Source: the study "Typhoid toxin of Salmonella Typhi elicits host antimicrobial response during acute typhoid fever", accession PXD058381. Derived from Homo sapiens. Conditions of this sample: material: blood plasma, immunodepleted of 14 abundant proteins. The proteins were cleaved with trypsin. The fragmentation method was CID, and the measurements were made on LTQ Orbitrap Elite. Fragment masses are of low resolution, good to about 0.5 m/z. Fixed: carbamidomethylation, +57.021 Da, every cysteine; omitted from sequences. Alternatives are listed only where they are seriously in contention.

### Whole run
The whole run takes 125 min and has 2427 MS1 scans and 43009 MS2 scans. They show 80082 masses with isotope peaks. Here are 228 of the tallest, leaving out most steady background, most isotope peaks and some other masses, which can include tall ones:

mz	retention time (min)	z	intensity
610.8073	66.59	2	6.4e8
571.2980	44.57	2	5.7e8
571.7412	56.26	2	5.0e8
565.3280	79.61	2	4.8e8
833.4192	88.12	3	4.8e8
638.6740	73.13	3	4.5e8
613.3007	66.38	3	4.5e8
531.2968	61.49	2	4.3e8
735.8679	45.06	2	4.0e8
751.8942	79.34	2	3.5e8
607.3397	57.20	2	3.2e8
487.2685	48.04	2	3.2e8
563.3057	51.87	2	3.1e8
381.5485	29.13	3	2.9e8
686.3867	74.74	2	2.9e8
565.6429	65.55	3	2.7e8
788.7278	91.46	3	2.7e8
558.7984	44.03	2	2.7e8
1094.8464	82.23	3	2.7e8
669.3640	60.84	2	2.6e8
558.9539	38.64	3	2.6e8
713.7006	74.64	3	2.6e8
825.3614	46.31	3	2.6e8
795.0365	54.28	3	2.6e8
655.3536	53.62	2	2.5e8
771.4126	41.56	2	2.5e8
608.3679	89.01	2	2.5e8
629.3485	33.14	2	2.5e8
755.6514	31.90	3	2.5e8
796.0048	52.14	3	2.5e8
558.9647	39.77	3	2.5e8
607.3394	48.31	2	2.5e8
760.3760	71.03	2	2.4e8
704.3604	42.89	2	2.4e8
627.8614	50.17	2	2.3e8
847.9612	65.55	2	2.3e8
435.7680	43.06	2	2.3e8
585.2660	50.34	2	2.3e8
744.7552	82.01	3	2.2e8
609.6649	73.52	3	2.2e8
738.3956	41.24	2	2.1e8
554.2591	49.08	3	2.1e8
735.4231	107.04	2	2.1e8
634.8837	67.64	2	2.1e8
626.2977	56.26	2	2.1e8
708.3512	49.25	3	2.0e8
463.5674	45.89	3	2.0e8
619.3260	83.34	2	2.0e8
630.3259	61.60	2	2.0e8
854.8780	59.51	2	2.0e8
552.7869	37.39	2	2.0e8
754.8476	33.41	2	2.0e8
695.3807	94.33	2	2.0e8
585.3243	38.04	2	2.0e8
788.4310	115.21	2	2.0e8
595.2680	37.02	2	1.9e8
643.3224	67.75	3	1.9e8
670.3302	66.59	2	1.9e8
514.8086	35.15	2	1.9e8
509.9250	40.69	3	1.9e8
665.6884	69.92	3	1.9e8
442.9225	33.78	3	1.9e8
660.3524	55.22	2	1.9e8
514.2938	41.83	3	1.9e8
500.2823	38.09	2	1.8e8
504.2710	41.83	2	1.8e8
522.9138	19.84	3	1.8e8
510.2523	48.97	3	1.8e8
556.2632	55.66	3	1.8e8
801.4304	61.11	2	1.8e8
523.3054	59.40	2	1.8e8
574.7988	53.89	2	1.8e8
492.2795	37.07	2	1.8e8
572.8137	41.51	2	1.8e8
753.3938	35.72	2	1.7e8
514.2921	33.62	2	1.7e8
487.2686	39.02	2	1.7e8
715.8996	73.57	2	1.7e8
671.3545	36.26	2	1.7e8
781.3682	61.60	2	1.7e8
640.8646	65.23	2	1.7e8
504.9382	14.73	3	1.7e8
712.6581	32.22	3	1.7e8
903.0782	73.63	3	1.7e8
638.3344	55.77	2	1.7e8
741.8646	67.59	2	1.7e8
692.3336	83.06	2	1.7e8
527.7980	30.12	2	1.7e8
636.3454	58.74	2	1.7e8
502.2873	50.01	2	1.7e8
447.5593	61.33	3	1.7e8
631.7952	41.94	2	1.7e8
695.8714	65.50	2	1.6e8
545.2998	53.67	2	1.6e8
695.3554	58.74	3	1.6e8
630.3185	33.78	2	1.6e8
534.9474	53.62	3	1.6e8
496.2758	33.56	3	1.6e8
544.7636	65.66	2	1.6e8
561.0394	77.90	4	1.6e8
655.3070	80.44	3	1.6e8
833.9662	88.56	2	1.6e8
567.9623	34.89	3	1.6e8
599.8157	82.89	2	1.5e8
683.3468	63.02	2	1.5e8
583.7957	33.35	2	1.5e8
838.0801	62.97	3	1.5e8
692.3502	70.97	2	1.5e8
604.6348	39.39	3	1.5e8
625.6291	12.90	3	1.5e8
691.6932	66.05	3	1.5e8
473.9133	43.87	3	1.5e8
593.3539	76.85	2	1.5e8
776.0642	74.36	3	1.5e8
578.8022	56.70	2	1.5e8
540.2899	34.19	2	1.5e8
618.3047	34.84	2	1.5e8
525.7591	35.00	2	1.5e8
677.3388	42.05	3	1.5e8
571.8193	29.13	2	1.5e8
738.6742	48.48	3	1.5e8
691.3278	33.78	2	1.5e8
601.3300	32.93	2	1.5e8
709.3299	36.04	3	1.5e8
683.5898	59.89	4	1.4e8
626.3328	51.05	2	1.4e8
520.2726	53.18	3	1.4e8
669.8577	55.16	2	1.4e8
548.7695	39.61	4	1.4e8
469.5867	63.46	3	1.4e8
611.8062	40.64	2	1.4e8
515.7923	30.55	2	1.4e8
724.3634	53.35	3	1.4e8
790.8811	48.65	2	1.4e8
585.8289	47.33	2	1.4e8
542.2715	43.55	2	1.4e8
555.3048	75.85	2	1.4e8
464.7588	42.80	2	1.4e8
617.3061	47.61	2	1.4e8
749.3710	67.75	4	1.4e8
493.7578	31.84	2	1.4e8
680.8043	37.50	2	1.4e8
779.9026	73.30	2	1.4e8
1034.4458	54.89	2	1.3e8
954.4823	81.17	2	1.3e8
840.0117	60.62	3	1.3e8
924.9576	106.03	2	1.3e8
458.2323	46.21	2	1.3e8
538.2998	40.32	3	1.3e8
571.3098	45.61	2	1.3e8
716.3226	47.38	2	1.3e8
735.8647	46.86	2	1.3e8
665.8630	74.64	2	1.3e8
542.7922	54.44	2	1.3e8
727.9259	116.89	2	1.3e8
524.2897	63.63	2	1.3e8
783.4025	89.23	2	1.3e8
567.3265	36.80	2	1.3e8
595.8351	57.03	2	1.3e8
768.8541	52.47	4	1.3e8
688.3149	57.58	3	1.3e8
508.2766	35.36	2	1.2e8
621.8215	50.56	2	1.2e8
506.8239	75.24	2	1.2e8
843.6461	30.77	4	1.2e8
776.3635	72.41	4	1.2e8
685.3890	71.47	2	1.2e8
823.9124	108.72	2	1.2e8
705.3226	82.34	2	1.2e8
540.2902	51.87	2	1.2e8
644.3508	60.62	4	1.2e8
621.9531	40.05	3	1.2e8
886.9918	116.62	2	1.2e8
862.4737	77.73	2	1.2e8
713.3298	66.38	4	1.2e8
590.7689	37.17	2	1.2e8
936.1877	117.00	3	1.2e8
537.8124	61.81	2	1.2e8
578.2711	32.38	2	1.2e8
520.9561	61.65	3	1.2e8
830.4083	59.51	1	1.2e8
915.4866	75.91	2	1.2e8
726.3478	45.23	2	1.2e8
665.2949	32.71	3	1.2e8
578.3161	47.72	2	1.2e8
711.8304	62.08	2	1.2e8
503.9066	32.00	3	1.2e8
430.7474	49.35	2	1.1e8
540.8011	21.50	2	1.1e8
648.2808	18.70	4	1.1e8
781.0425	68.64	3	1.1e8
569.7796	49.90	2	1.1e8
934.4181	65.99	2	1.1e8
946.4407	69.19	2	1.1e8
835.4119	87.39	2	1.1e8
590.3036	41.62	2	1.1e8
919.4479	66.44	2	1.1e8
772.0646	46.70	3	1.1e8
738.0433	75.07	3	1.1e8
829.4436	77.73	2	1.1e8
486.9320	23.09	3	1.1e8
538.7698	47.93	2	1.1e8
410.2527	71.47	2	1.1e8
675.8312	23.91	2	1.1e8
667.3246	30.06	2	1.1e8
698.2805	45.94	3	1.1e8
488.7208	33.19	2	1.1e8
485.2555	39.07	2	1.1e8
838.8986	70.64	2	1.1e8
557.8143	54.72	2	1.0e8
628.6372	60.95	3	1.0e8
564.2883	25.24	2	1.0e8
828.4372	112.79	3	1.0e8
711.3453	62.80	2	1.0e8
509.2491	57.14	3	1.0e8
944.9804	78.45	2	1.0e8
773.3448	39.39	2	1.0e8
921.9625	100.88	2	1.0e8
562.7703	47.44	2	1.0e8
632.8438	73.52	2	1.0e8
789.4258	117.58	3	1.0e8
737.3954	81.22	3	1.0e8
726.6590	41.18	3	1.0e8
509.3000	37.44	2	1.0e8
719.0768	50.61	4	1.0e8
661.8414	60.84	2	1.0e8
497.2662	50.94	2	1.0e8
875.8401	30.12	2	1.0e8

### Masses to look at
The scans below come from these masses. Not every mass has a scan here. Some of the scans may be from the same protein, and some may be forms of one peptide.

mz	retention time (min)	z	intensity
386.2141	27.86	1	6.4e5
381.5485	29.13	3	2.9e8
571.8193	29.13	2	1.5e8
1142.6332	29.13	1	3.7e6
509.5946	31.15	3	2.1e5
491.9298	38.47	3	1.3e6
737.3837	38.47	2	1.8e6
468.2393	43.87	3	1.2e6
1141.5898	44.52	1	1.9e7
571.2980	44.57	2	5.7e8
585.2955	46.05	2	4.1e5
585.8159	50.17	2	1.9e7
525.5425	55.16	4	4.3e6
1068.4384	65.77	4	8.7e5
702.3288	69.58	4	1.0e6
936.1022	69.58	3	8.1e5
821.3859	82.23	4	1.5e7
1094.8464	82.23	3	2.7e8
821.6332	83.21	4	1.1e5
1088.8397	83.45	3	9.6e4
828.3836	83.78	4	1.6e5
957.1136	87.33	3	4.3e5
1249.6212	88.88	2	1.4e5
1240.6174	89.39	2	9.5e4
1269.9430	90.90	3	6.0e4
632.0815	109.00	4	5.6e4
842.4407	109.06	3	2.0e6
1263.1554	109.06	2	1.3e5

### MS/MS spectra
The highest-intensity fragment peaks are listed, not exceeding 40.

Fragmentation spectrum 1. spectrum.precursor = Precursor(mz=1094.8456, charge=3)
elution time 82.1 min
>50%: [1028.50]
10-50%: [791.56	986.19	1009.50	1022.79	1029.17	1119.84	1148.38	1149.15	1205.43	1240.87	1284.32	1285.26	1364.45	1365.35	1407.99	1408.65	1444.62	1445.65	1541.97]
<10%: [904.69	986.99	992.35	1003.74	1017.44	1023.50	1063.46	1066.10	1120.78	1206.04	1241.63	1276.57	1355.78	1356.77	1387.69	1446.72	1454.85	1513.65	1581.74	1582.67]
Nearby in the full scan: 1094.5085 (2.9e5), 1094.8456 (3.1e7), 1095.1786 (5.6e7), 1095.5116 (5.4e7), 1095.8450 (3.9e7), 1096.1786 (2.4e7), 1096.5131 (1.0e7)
Fragment assignments: {"y13++": 791.56, "y15++": 904.69, "y16++": 986.19, "y27+++": 1009.50, "a11": 1017.44, "y28+++ or b11-NH3": 1028.50, "y8": 1063.46, "y29+++": 1066.10, "y19++": 1119.84, "y20++": 1148.38, "y21++": 1205.43, "y22++": 1240.87, "y23++": 1284.32, "y24++": 1364.45, "y11": 1387.69, "y25++": 1407.99, "y12": 1444.62, "y12 isotope": 1445.65, "b27++": 1454.85, "y27++": 1513.65, "y28++": 1541.97, "y13": 1581.74, "y13 isotope": 1582.67}
Peptide matches:
1. SLGPNSCSANGPGLYLIHGPNLYCYSDVEK (very strong)

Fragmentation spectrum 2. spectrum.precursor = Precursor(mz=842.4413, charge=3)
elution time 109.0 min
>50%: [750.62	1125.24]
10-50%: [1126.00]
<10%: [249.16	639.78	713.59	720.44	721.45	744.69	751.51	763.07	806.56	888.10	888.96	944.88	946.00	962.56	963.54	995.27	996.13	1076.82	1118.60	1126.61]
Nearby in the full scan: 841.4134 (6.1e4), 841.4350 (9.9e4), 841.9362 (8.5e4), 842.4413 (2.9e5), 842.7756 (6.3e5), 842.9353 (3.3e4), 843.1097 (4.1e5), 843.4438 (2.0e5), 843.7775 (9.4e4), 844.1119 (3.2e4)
Fragment assignments: {"y12++": 713.59, "y19-H2O+++": 744.69, "y19+++": 750.62, "y14++": 806.56, "y15++": 888.10, "y16++": 944.88, "y17++": 995.27, "y19++": 1125.24}
Peptide matches:
1. YIPYTLYSVFNPSDHDLVLIR (strong)

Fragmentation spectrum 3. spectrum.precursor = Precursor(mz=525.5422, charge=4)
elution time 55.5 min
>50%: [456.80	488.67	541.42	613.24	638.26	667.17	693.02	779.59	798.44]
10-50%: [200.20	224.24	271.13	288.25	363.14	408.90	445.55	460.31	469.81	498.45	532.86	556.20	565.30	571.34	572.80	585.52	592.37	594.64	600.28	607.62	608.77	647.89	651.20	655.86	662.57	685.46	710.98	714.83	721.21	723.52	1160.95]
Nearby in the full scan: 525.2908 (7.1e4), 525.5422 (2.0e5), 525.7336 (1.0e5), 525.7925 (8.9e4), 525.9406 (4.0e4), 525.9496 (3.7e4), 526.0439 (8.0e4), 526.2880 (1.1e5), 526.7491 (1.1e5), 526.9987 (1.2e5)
Fragment assignments: {"b5": 541.42, "b11++": 556.20, "y11++": 594.64, "b12++": 613.24, "y12++": 651.20, "b7-H2O": 723.52, "b8": 798.44}
Peptide matches:
1. LIQDAVTGLTVNGQITGDKR (strong)

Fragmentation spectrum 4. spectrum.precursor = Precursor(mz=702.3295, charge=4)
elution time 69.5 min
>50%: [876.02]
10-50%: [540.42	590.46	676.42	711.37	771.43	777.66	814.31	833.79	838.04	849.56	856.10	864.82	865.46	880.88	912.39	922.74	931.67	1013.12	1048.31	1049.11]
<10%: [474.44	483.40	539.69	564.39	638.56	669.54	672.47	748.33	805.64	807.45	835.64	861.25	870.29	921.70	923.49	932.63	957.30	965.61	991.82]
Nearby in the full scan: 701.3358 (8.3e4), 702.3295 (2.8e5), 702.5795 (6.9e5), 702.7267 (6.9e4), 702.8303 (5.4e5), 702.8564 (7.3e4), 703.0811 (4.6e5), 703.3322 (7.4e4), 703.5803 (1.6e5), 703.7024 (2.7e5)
Fragment assignments: {"b9++": 483.40, "y5": 564.39, "b11++": 590.46, "y18+++": 638.56, "b6-H2O": 676.42, "y6": 711.37, "b14++": 748.33, "b22+++": 777.66, "b7": 807.45, "y15++": 814.31, "y16++": 864.82, "b25+++": 876.02, "b17++": 880.88, "y17++": 921.70, "b18++": 931.67, "y18++": 957.30, "b9": 965.61, "b19++": 1013.12}
Peptide matches:
1. CSPHLVLSALTSDNHGATYAFSGTHY (very strong)

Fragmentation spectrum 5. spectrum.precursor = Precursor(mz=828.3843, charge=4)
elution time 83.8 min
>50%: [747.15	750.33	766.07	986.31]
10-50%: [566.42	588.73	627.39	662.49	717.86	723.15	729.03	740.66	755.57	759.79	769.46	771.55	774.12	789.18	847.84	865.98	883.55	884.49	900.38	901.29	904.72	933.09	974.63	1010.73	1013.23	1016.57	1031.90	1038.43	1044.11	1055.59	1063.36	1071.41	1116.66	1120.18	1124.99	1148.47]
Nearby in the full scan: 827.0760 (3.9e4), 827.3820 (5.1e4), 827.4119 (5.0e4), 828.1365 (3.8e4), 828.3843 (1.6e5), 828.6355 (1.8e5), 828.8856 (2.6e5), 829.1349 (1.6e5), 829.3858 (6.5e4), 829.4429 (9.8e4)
Fragment assignments: {"y9++": 588.73, "y19+++": 747.15, "y20+++": 766.07, "y7": 900.38, "y7 isotope": 901.29, "y15++": 904.72, "y16++": 986.31, "b10": 1016.57, "y8": 1063.36, "y18++": 1071.41, "b22++": 1124.99, "y20++": 1148.47}
Peptide matches:
1. (fo)-SLGPNSCSANGPGLYLIHGPNLYCYSDVEK (very weak)

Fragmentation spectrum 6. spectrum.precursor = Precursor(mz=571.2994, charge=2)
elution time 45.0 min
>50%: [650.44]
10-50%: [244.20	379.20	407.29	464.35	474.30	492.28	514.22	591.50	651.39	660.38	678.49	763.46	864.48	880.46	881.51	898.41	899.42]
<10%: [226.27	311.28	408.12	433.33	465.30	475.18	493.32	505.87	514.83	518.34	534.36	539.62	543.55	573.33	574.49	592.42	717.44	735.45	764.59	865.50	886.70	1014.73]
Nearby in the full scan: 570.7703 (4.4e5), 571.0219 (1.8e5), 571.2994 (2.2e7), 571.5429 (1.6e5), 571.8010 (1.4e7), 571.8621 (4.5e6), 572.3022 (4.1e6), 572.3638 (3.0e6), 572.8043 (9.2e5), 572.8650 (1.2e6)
Fragment assignments: {"y2-H2O": 226.27, "y2": 244.20, "b4": 379.20, "y3": 407.29, "y3 isotope": 408.12, "y4": 464.35, "y4 isotope": 465.30, "b5-H2O": 474.30, "b5-H2O isotope": 475.18, "b5": 492.28, "b5 isotope": 493.32, "y9++": 514.22, "b6-H2O": 573.33, "b6": 591.50, "b6 isotope": 592.42, "y6": 650.44, "y6 isotope": 651.39, "b7-H2O": 660.38, "b7": 678.49, "b8-H2O": 717.44, "b8": 735.45, "y7": 763.46, "y7 isotope": 764.59, "y8": 864.48, "y8 isotope": 865.50, "b9-H2O": 880.46, "b9": 898.41, "b9 isotope": 899.42}
Peptide matches:
1. GGYTLVSGYPK (very strong)

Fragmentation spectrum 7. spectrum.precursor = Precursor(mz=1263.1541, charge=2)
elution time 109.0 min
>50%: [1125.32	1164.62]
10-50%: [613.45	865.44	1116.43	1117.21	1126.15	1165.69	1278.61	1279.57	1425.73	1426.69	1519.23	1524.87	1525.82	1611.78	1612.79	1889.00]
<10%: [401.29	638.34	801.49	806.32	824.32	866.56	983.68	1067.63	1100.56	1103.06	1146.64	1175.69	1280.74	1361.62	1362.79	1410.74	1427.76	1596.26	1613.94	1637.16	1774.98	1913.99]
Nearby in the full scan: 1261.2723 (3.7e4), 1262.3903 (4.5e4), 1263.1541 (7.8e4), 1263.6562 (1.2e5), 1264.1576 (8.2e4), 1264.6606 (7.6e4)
Fragment assignments: {"y3": 401.29, "y5": 613.45, "b5": 638.34, "y14++": 806.32, "y7": 865.44, "y7 isotope": 866.56, "b8-H2O": 983.68, "y9": 1067.63, "b9": 1100.56, "y19++": 1125.32, "y10-H2O": 1146.64, "y10": 1164.62, "y10 isotope": 1165.69, "y11": 1278.61, "b11": 1361.62, "b11 isotope": 1362.79, "y12": 1425.73, "y12 isotope": 1426.69, "y13": 1524.87, "y14": 1611.78, "y14 isotope": 1612.79, "y15": 1774.98}
Peptide matches:
1. YIPYTLYSVFNPSDHDLVLIR (very strong)

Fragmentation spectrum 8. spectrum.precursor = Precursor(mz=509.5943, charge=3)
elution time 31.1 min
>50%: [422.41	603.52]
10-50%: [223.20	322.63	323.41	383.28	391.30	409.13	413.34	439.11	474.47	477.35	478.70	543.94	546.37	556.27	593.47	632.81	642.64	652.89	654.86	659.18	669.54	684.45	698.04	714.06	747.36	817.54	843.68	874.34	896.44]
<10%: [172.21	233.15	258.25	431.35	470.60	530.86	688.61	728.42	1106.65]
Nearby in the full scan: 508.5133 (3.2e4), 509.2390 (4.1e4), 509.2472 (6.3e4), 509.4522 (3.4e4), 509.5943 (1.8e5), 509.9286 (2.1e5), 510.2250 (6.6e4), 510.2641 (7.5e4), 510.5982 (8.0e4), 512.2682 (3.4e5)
Fragment assignments: {"b2": 223.20, "b7++ or b4-H2O": 391.30, "b4 or b11+++": 409.13, "y3-H2O or y7-H2O++": 413.34, "y7++": 422.41, "y3": 431.35, "y8-H2O++": 477.35, "y4": 546.37, "b5": 556.27, "y10++": 603.52, "y11++": 652.89, "b6": 684.45, "y6-H2O": 728.42, "y7": 843.68}
Peptide matches:
1. (fo)-GHVSFKPSLDQQR (strong)

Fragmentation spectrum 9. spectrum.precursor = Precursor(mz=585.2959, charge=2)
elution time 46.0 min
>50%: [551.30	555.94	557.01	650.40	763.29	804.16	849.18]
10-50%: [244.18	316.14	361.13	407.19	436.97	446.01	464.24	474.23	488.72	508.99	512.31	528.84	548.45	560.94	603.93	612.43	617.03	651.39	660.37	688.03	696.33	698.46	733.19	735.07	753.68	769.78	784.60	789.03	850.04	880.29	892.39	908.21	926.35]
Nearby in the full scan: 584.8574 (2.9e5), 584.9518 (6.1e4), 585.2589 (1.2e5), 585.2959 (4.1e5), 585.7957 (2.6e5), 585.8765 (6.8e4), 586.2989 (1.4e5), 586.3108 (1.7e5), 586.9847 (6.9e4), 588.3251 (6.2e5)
Against scan 6, this peptide measures about 27.99 Da heavier. Shared peaks include scan 6's y2, y4 and y6. Moved by the same mass: that scan's b9 to 926.35, y8 to 892.39.
Fragment assignments: {"y2": 244.18, "y3 or b4": 407.19, "y4": 464.24, "y5": 551.30, "y6": 650.40, "y6 isotope": 651.39, "b8 or y7": 763.29, "y8": 892.39, "b9": 926.35}
Peptide matches:
1. GGYT(fo)LVSGYPK (moderate)
2. (fo)-GGYTLVSGYPK (very weak)

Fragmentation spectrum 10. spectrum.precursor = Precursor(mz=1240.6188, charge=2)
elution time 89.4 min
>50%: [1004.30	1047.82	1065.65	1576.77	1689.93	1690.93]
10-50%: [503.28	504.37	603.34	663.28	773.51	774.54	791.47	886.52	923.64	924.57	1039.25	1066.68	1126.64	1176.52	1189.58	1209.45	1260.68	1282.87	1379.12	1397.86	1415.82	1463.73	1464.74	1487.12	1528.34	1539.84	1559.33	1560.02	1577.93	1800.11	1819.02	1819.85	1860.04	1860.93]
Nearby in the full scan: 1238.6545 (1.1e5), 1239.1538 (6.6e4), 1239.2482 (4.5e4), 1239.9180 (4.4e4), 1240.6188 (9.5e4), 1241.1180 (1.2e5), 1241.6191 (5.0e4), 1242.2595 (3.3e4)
Fragment assignments: {"y5": 503.28, "b6-H2O": 603.34, "y6": 663.28, "b8-H2O": 773.51, "b8": 791.47, "b9-H2O": 886.52, "y8": 923.64, "y8 isotope": 924.57, "y20++": 1047.82, "y10": 1065.65, "y10 isotope": 1066.68, "y22++": 1126.64, "y23++": 1176.52, "b13-H2O": 1282.87, "b14-H2O": 1397.86, "b14": 1415.82, "y14": 1463.73, "y14 isotope": 1464.74, "b16-H2O": 1539.84, "y15": 1576.77, "y15 isotope": 1577.93, "y16": 1689.93, "y16 isotope": 1690.93, "b18-H2O": 1800.11, "y18": 1860.04}
Peptide matches:
1. EVGTPHGIILD(-h2o)SVDAAFICPGSSR (weak)
2. EVGTPHGIILDS(-h2o)VDAAFICPGSSR (very weak)
3. EVGTPHGIILDSVD(-h2o)AAFICPGSSR (very weak)

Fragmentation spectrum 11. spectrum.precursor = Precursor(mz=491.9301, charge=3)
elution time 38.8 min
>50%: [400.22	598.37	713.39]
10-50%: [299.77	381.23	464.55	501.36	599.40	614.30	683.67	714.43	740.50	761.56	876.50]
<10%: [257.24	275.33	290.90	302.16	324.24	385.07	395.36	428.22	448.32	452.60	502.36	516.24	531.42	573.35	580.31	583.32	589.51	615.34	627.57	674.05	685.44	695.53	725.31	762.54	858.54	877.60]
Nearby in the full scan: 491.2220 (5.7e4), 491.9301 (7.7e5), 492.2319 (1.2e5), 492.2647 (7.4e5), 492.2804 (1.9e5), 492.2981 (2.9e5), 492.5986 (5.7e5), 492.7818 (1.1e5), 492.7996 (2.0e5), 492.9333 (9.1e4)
Fragment assignments: {"y2-H2O": 257.24, "y2": 275.33, "y5++": 299.77, "y6++": 381.23, "b4": 428.22, "y4": 501.36, "y9++": 573.35, "y5-H2O": 580.31, "y5": 598.37, "y5 isotope": 599.40, "b5": 614.30, "b5 isotope": 615.34, "b6": 713.39, "b6 isotope": 714.43, "y6": 761.56, "y6 isotope": 762.54, "b7-H2O": 858.54, "b7": 876.50, "b7 isotope": 877.60}
Peptide matches:
1. (fo)-GDKVWVYPPEKK (strong)

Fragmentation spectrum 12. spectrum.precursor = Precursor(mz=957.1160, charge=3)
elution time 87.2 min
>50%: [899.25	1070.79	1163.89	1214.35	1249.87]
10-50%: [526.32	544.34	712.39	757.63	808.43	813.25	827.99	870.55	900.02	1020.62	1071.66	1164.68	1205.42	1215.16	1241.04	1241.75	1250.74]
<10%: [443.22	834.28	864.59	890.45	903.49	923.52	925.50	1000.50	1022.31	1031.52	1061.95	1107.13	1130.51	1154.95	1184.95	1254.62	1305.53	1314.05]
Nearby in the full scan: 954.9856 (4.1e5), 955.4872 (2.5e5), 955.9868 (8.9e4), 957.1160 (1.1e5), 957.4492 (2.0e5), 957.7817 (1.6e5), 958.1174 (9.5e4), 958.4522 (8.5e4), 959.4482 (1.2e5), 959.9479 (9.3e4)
Fragment assignments: {"b5": 443.22, "b6-H2O": 526.32, "b6": 544.34, "b7-H2O": 712.39, "y13++": 757.63, "y7": 808.43, "b8-H2O": 813.25, "y15++": 899.25, "y8": 923.52, "b18++": 1031.52, "y18++": 1070.79, "y19++": 1163.89, "y20++": 1214.35, "y21++": 1249.87, "y22++": 1314.05}
Peptide matches:
1. (fo)-SGAQATWTELPWPHEKVDGALCMEK (very weak)
2. S(fo)GAQATWTELPWPHEKVDGALCMEK (very weak)

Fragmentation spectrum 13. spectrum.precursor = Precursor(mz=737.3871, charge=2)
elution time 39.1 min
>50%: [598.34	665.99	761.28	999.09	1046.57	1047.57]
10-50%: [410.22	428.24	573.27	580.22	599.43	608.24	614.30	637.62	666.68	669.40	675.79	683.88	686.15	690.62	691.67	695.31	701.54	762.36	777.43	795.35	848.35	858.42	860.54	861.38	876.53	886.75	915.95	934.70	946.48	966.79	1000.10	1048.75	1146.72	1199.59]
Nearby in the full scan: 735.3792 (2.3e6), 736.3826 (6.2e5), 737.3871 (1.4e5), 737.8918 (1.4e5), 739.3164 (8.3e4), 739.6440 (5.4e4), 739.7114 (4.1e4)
Same neutral mass as scan 11, at another charge and at about the same time. The peaks in common include scan 11's b4, b5, b7, y5, y6 and y9++.
Fragment assignments: {"b4-H2O": 410.22, "b4": 428.24, "y9++": 573.27, "y5": 598.34, "y5 isotope": 599.43, "b5": 614.30, "y10++": 637.62, "b6-H2O": 695.31, "y6": 761.28, "y6 isotope": 762.36, "b7-H2O": 858.42, "y7": 860.54, "y7 isotope": 861.38, "b7": 876.53, "y8": 1046.57, "y8 isotope": 1047.57, "b10": 1199.59}
Peptide matches:
1. (fo)-GDKVWVYPPEKK (strong)

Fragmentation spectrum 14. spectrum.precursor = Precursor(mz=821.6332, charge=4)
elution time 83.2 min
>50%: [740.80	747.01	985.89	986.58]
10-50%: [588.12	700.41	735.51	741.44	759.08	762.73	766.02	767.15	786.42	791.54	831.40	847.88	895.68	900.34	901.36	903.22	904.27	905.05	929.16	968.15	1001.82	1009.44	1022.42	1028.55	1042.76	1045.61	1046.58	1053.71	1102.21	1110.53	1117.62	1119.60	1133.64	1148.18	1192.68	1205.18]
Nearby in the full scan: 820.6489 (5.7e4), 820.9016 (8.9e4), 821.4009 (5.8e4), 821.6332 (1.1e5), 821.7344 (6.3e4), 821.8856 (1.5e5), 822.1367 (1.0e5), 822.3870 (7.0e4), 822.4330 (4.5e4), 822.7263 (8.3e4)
Fragment assignments: {"y19+++": 747.01, "y20+++": 766.02, "y13++": 791.54, "y15-H2O++": 895.68, "y7": 900.34, "y16++": 985.89, "y27+++": 1009.44, "y28+++ or b11-NH3": 1028.55, "y17++": 1042.76, "b22++": 1110.53, "y19++": 1119.60, "y20++": 1148.18, "y21++": 1205.18}
Peptide matches:
1. SLGPNSCSANGPGLYLIHGPNLYCYSDVEK picked at isotope +1 (weak)
2. SLGPNSCSAN(deam)GPGLYLIHGPNLYCYSDVEK (very weak)
3. SLGPN(deam)SCSANGPGLYLIHGPNLYCYSDVEK (very weak)

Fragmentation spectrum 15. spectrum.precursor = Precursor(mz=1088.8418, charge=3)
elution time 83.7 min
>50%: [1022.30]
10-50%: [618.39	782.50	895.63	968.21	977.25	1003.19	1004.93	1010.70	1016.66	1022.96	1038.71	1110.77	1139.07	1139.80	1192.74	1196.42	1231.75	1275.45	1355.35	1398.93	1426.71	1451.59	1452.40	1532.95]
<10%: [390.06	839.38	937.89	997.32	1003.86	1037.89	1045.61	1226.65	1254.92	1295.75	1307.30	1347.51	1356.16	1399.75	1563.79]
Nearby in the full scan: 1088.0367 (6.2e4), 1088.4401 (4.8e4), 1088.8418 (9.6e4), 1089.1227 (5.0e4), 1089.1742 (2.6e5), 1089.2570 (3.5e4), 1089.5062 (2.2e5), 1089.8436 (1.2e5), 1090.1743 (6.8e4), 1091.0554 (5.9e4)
Relative to scan 1, the neutral mass is about 18.01 Da lighter. Shifted by that mass, divided by the ion's charge: that scan's y12 to 1426.71, y13 to 1563.79, y13++ to 782.50, y15++ to 895.63, y16++ to 977.25.
Fragment assignments: {"y13++": 782.50, "y14++": 839.38, "y15++": 895.63, "y16-H2O++": 968.21, "y16++": 977.25, "y27+++": 1003.19, "y28+++": 1022.30, "y19++ or b22++": 1110.77, "y20++": 1139.07, "y21++": 1196.42, "y22++": 1231.75, "y23++": 1275.45, "y24++": 1355.35, "y25++": 1398.93, "y12": 1426.71, "y28++": 1532.95, "y13": 1563.79}
Peptide matches:
1. SLGPNSCSANGPGLYLIHGPNLYCYSD(-h2o)VEK (weak)
2. SLGPNSCSANGPGLYLIHGPNLYCYS(-h2o)DVEK (very weak)
3. SLGPNSCSANGPGLYLIHGPNLYCYSDVE(-h2o)K (very weak)

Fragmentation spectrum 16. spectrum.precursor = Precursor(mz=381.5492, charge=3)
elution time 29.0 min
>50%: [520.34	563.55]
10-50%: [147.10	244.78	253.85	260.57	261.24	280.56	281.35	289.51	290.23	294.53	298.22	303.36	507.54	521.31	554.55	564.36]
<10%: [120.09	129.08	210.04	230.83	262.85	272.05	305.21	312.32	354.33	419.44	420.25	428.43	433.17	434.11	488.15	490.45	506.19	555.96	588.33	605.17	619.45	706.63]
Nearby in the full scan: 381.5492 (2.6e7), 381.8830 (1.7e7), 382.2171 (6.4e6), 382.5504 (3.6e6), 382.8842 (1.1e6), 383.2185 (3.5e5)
Fragment assignments: {"F immonium": 120.09, "y1-H2O": 129.08, "y1": 147.10, "b5-H2O++": 253.85, "b5++": 262.85, "b6-H2O++": 303.36, "b3-H2O": 305.21, "b6++": 312.32, "b4-NH3": 420.25, "b5-H2O": 506.19, "y4": 520.34, "y4 isotope": 521.31, "y5": 619.45, "y6": 706.63}
Peptide matches:
1. QGHNSVFLIK (very strong)

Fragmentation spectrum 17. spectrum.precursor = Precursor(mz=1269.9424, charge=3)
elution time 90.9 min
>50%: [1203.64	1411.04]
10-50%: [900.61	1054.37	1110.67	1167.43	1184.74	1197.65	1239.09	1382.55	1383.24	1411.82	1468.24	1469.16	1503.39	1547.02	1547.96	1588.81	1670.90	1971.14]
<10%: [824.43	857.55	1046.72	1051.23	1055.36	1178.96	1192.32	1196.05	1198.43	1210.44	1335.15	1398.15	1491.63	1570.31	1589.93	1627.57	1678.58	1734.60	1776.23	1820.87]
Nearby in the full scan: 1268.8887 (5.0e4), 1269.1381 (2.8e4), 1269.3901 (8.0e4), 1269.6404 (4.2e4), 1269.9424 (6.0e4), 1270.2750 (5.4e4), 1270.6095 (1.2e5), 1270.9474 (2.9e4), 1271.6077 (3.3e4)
Fragment assignments: {"y18++ or b21++": 1054.37, "y19++ or b22++": 1110.67, "y20++": 1167.43, "b23++": 1192.32, "b33+++": 1197.65, "y33+++": 1203.64, "y24++": 1382.55, "y25++ or b26++": 1411.04, "y27++": 1503.39, "y28++": 1547.02, "y13 or b16": 1588.81, "y32++": 1776.23, "b18-H2O": 1820.87}
Peptide matches:
1. SLGPNSCSANGPGLYLIHGPNLYCYS(fo)DVEKLNAAK (very weak)
2. SLGPNSCSANGPGLYLIHGPNLYCYSDVEK(fo)LNAAK (very weak)

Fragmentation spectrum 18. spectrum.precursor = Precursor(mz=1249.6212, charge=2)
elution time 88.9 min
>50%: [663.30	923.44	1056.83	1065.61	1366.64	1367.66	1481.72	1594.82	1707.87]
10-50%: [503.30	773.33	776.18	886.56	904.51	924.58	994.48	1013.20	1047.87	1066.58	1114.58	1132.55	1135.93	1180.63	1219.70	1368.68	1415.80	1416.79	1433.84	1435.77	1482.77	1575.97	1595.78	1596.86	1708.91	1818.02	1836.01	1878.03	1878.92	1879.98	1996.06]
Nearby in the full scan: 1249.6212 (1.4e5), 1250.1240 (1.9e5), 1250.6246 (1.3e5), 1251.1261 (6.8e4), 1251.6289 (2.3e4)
Fragment assignments: {"y5": 503.30, "y6": 663.30, "b9-H2O": 886.56, "b9": 904.51, "y8": 923.44, "y8 isotope": 924.58, "y9": 994.48, "y20++": 1056.83, "y10": 1065.61, "y10 isotope": 1066.58, "b11-H2O": 1114.58, "b11": 1132.55, "y22++": 1135.93, "y11": 1180.63, "b12": 1219.70, "y13": 1366.64, "y13 isotope": 1367.66, "b14-H2O": 1415.80, "b14-H2O isotope": 1416.79, "b14": 1433.84, "y14": 1481.72, "y14 isotope": 1482.77, "b16": 1575.97, "y15": 1594.82, "y15 isotope": 1595.78, "y16": 1707.87, "y16 isotope": 1708.91, "b18-H2O": 1818.02, "b18": 1836.01, "y18": 1878.03, "y18 isotope": 1878.92, "b19": 1996.06}
Peptide matches:
1. EVGTPHGIILDSVDAAFICPGSSR (very strong)

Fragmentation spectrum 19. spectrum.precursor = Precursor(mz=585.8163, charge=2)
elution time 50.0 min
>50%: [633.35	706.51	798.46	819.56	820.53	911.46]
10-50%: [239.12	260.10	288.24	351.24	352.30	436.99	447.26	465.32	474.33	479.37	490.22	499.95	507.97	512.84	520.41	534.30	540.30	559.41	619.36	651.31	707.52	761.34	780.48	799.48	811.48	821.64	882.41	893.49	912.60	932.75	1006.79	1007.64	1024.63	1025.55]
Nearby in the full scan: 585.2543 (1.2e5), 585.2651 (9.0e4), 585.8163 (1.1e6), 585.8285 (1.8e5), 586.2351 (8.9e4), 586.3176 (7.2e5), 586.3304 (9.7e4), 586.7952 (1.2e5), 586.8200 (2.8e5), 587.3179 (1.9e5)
Compared with scan 16, this peptide measures about 27.99 Da heavier. Recurring here: that scan's y4, y5 and y6.
Fragment assignments: {"b3": 351.24, "b4-H2O": 447.26, "b4": 465.32, "y8++": 479.37, "y9++": 507.97, "b9++": 512.84, "y4": 520.41, "b5-H2O": 534.30, "y5": 619.36, "b6-H2O": 633.35, "b6": 651.31, "y6": 706.51, "y6 isotope": 707.52, "b7-H2O": 780.48, "b7": 798.46, "b7 isotope": 799.48, "y7": 820.53, "y7 isotope": 821.64, "b8-H2O": 893.49, "b8": 911.46, "b8 isotope": 912.60, "b9-NH3": 1007.64, "b9": 1024.63, "b9 isotope": 1025.55}
Peptide matches:
1. (fo)-QGHNSVFLIK (strong)

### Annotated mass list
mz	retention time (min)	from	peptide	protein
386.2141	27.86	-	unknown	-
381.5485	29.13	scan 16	QGHNSVFLIK	HPX
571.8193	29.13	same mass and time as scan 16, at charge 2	QGHNSVFLIK	HPX
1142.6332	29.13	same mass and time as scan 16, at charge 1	QGHNSVFLIK	HPX
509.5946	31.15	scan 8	(fo)-GHVSFKPSLDQQR	ITIH3
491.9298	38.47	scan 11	(fo)-GDKVWVYPPEKK	HPX
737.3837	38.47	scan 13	(fo)-GDKVWVYPPEKK	HPX
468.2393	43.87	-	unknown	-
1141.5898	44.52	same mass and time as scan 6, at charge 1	GGYTLVSGYPK	HPX
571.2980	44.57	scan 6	GGYTLVSGYPK	HPX
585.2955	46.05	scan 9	GGYT(fo)LVSGYPK (site uncertain)	HPX
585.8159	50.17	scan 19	(fo)-QGHNSVFLIK	HPX
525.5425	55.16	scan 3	LIQDAVTGLTVNGQITGDKR	ITIH3
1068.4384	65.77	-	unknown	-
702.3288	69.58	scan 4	CSPHLVLSALTSDNHGATYAFSGTHY	HPX
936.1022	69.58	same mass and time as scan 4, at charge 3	CSPHLVLSALTSDNHGATYAFSGTHY	HPX
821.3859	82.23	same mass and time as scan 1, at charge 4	SLGPNSCSANGPGLYLIHGPNLYCYSDVEK	HPX
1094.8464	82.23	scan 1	SLGPNSCSANGPGLYLIHGPNLYCYSDVEK	HPX
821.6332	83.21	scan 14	SLGPNSCSANGPGLYLIHGPNLYCYSDVEK picked at isotope +1 (modification uncertain)	HPX
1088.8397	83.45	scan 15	SLGPNSCSANGPGLYLIHGPNLYCYSD(-h2o)VEK (site uncertain)	HPX
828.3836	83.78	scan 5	(fo)-SLGPNSCSANGPGLYLIHGPNLYCYSDVEK (only a guess)	HPX, if the peptide is right
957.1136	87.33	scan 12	(fo)-SGAQATWTELPWPHEKVDGALCMEK (only a guess)	HPX, if the peptide is right
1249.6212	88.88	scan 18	EVGTPHGIILDSVDAAFICPGSSR	HPX
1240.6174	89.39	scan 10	EVGTPHGIILD(-h2o)SVDAAFICPGSSR (site uncertain)	HPX
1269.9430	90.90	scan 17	SLGPNSCSANGPGLYLIHGPNLYCYS(fo)DVEKLNAAK (only a guess)	HPX, if the peptide is right
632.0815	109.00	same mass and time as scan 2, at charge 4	YIPYTLYSVFNPSDHDLVLIR	HGFAC
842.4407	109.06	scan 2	YIPYTLYSVFNPSDHDLVLIR	HGFAC
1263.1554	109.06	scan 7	YIPYTLYSVFNPSDHDLVLIR	HGFAC

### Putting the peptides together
- Scans 1, 4, 6, 9, 10, 11, 13, 14, 15, 16, 18 and 19: 6 peptides of Hemopexin (HPX, P02790). These scans cover residues 103-124, 257-282, 333-343, 348-371 and 412-441 of its 462 residues. Scans 5, 12 and 17 may belong here too.
- Scans 3 and 8: 2 peptides of Inter-alpha-trypsin inhibitor heavy chain H3 (ITIH3, Q06033). These scans cover residues 222-234 and 679-698 of its 890 residues.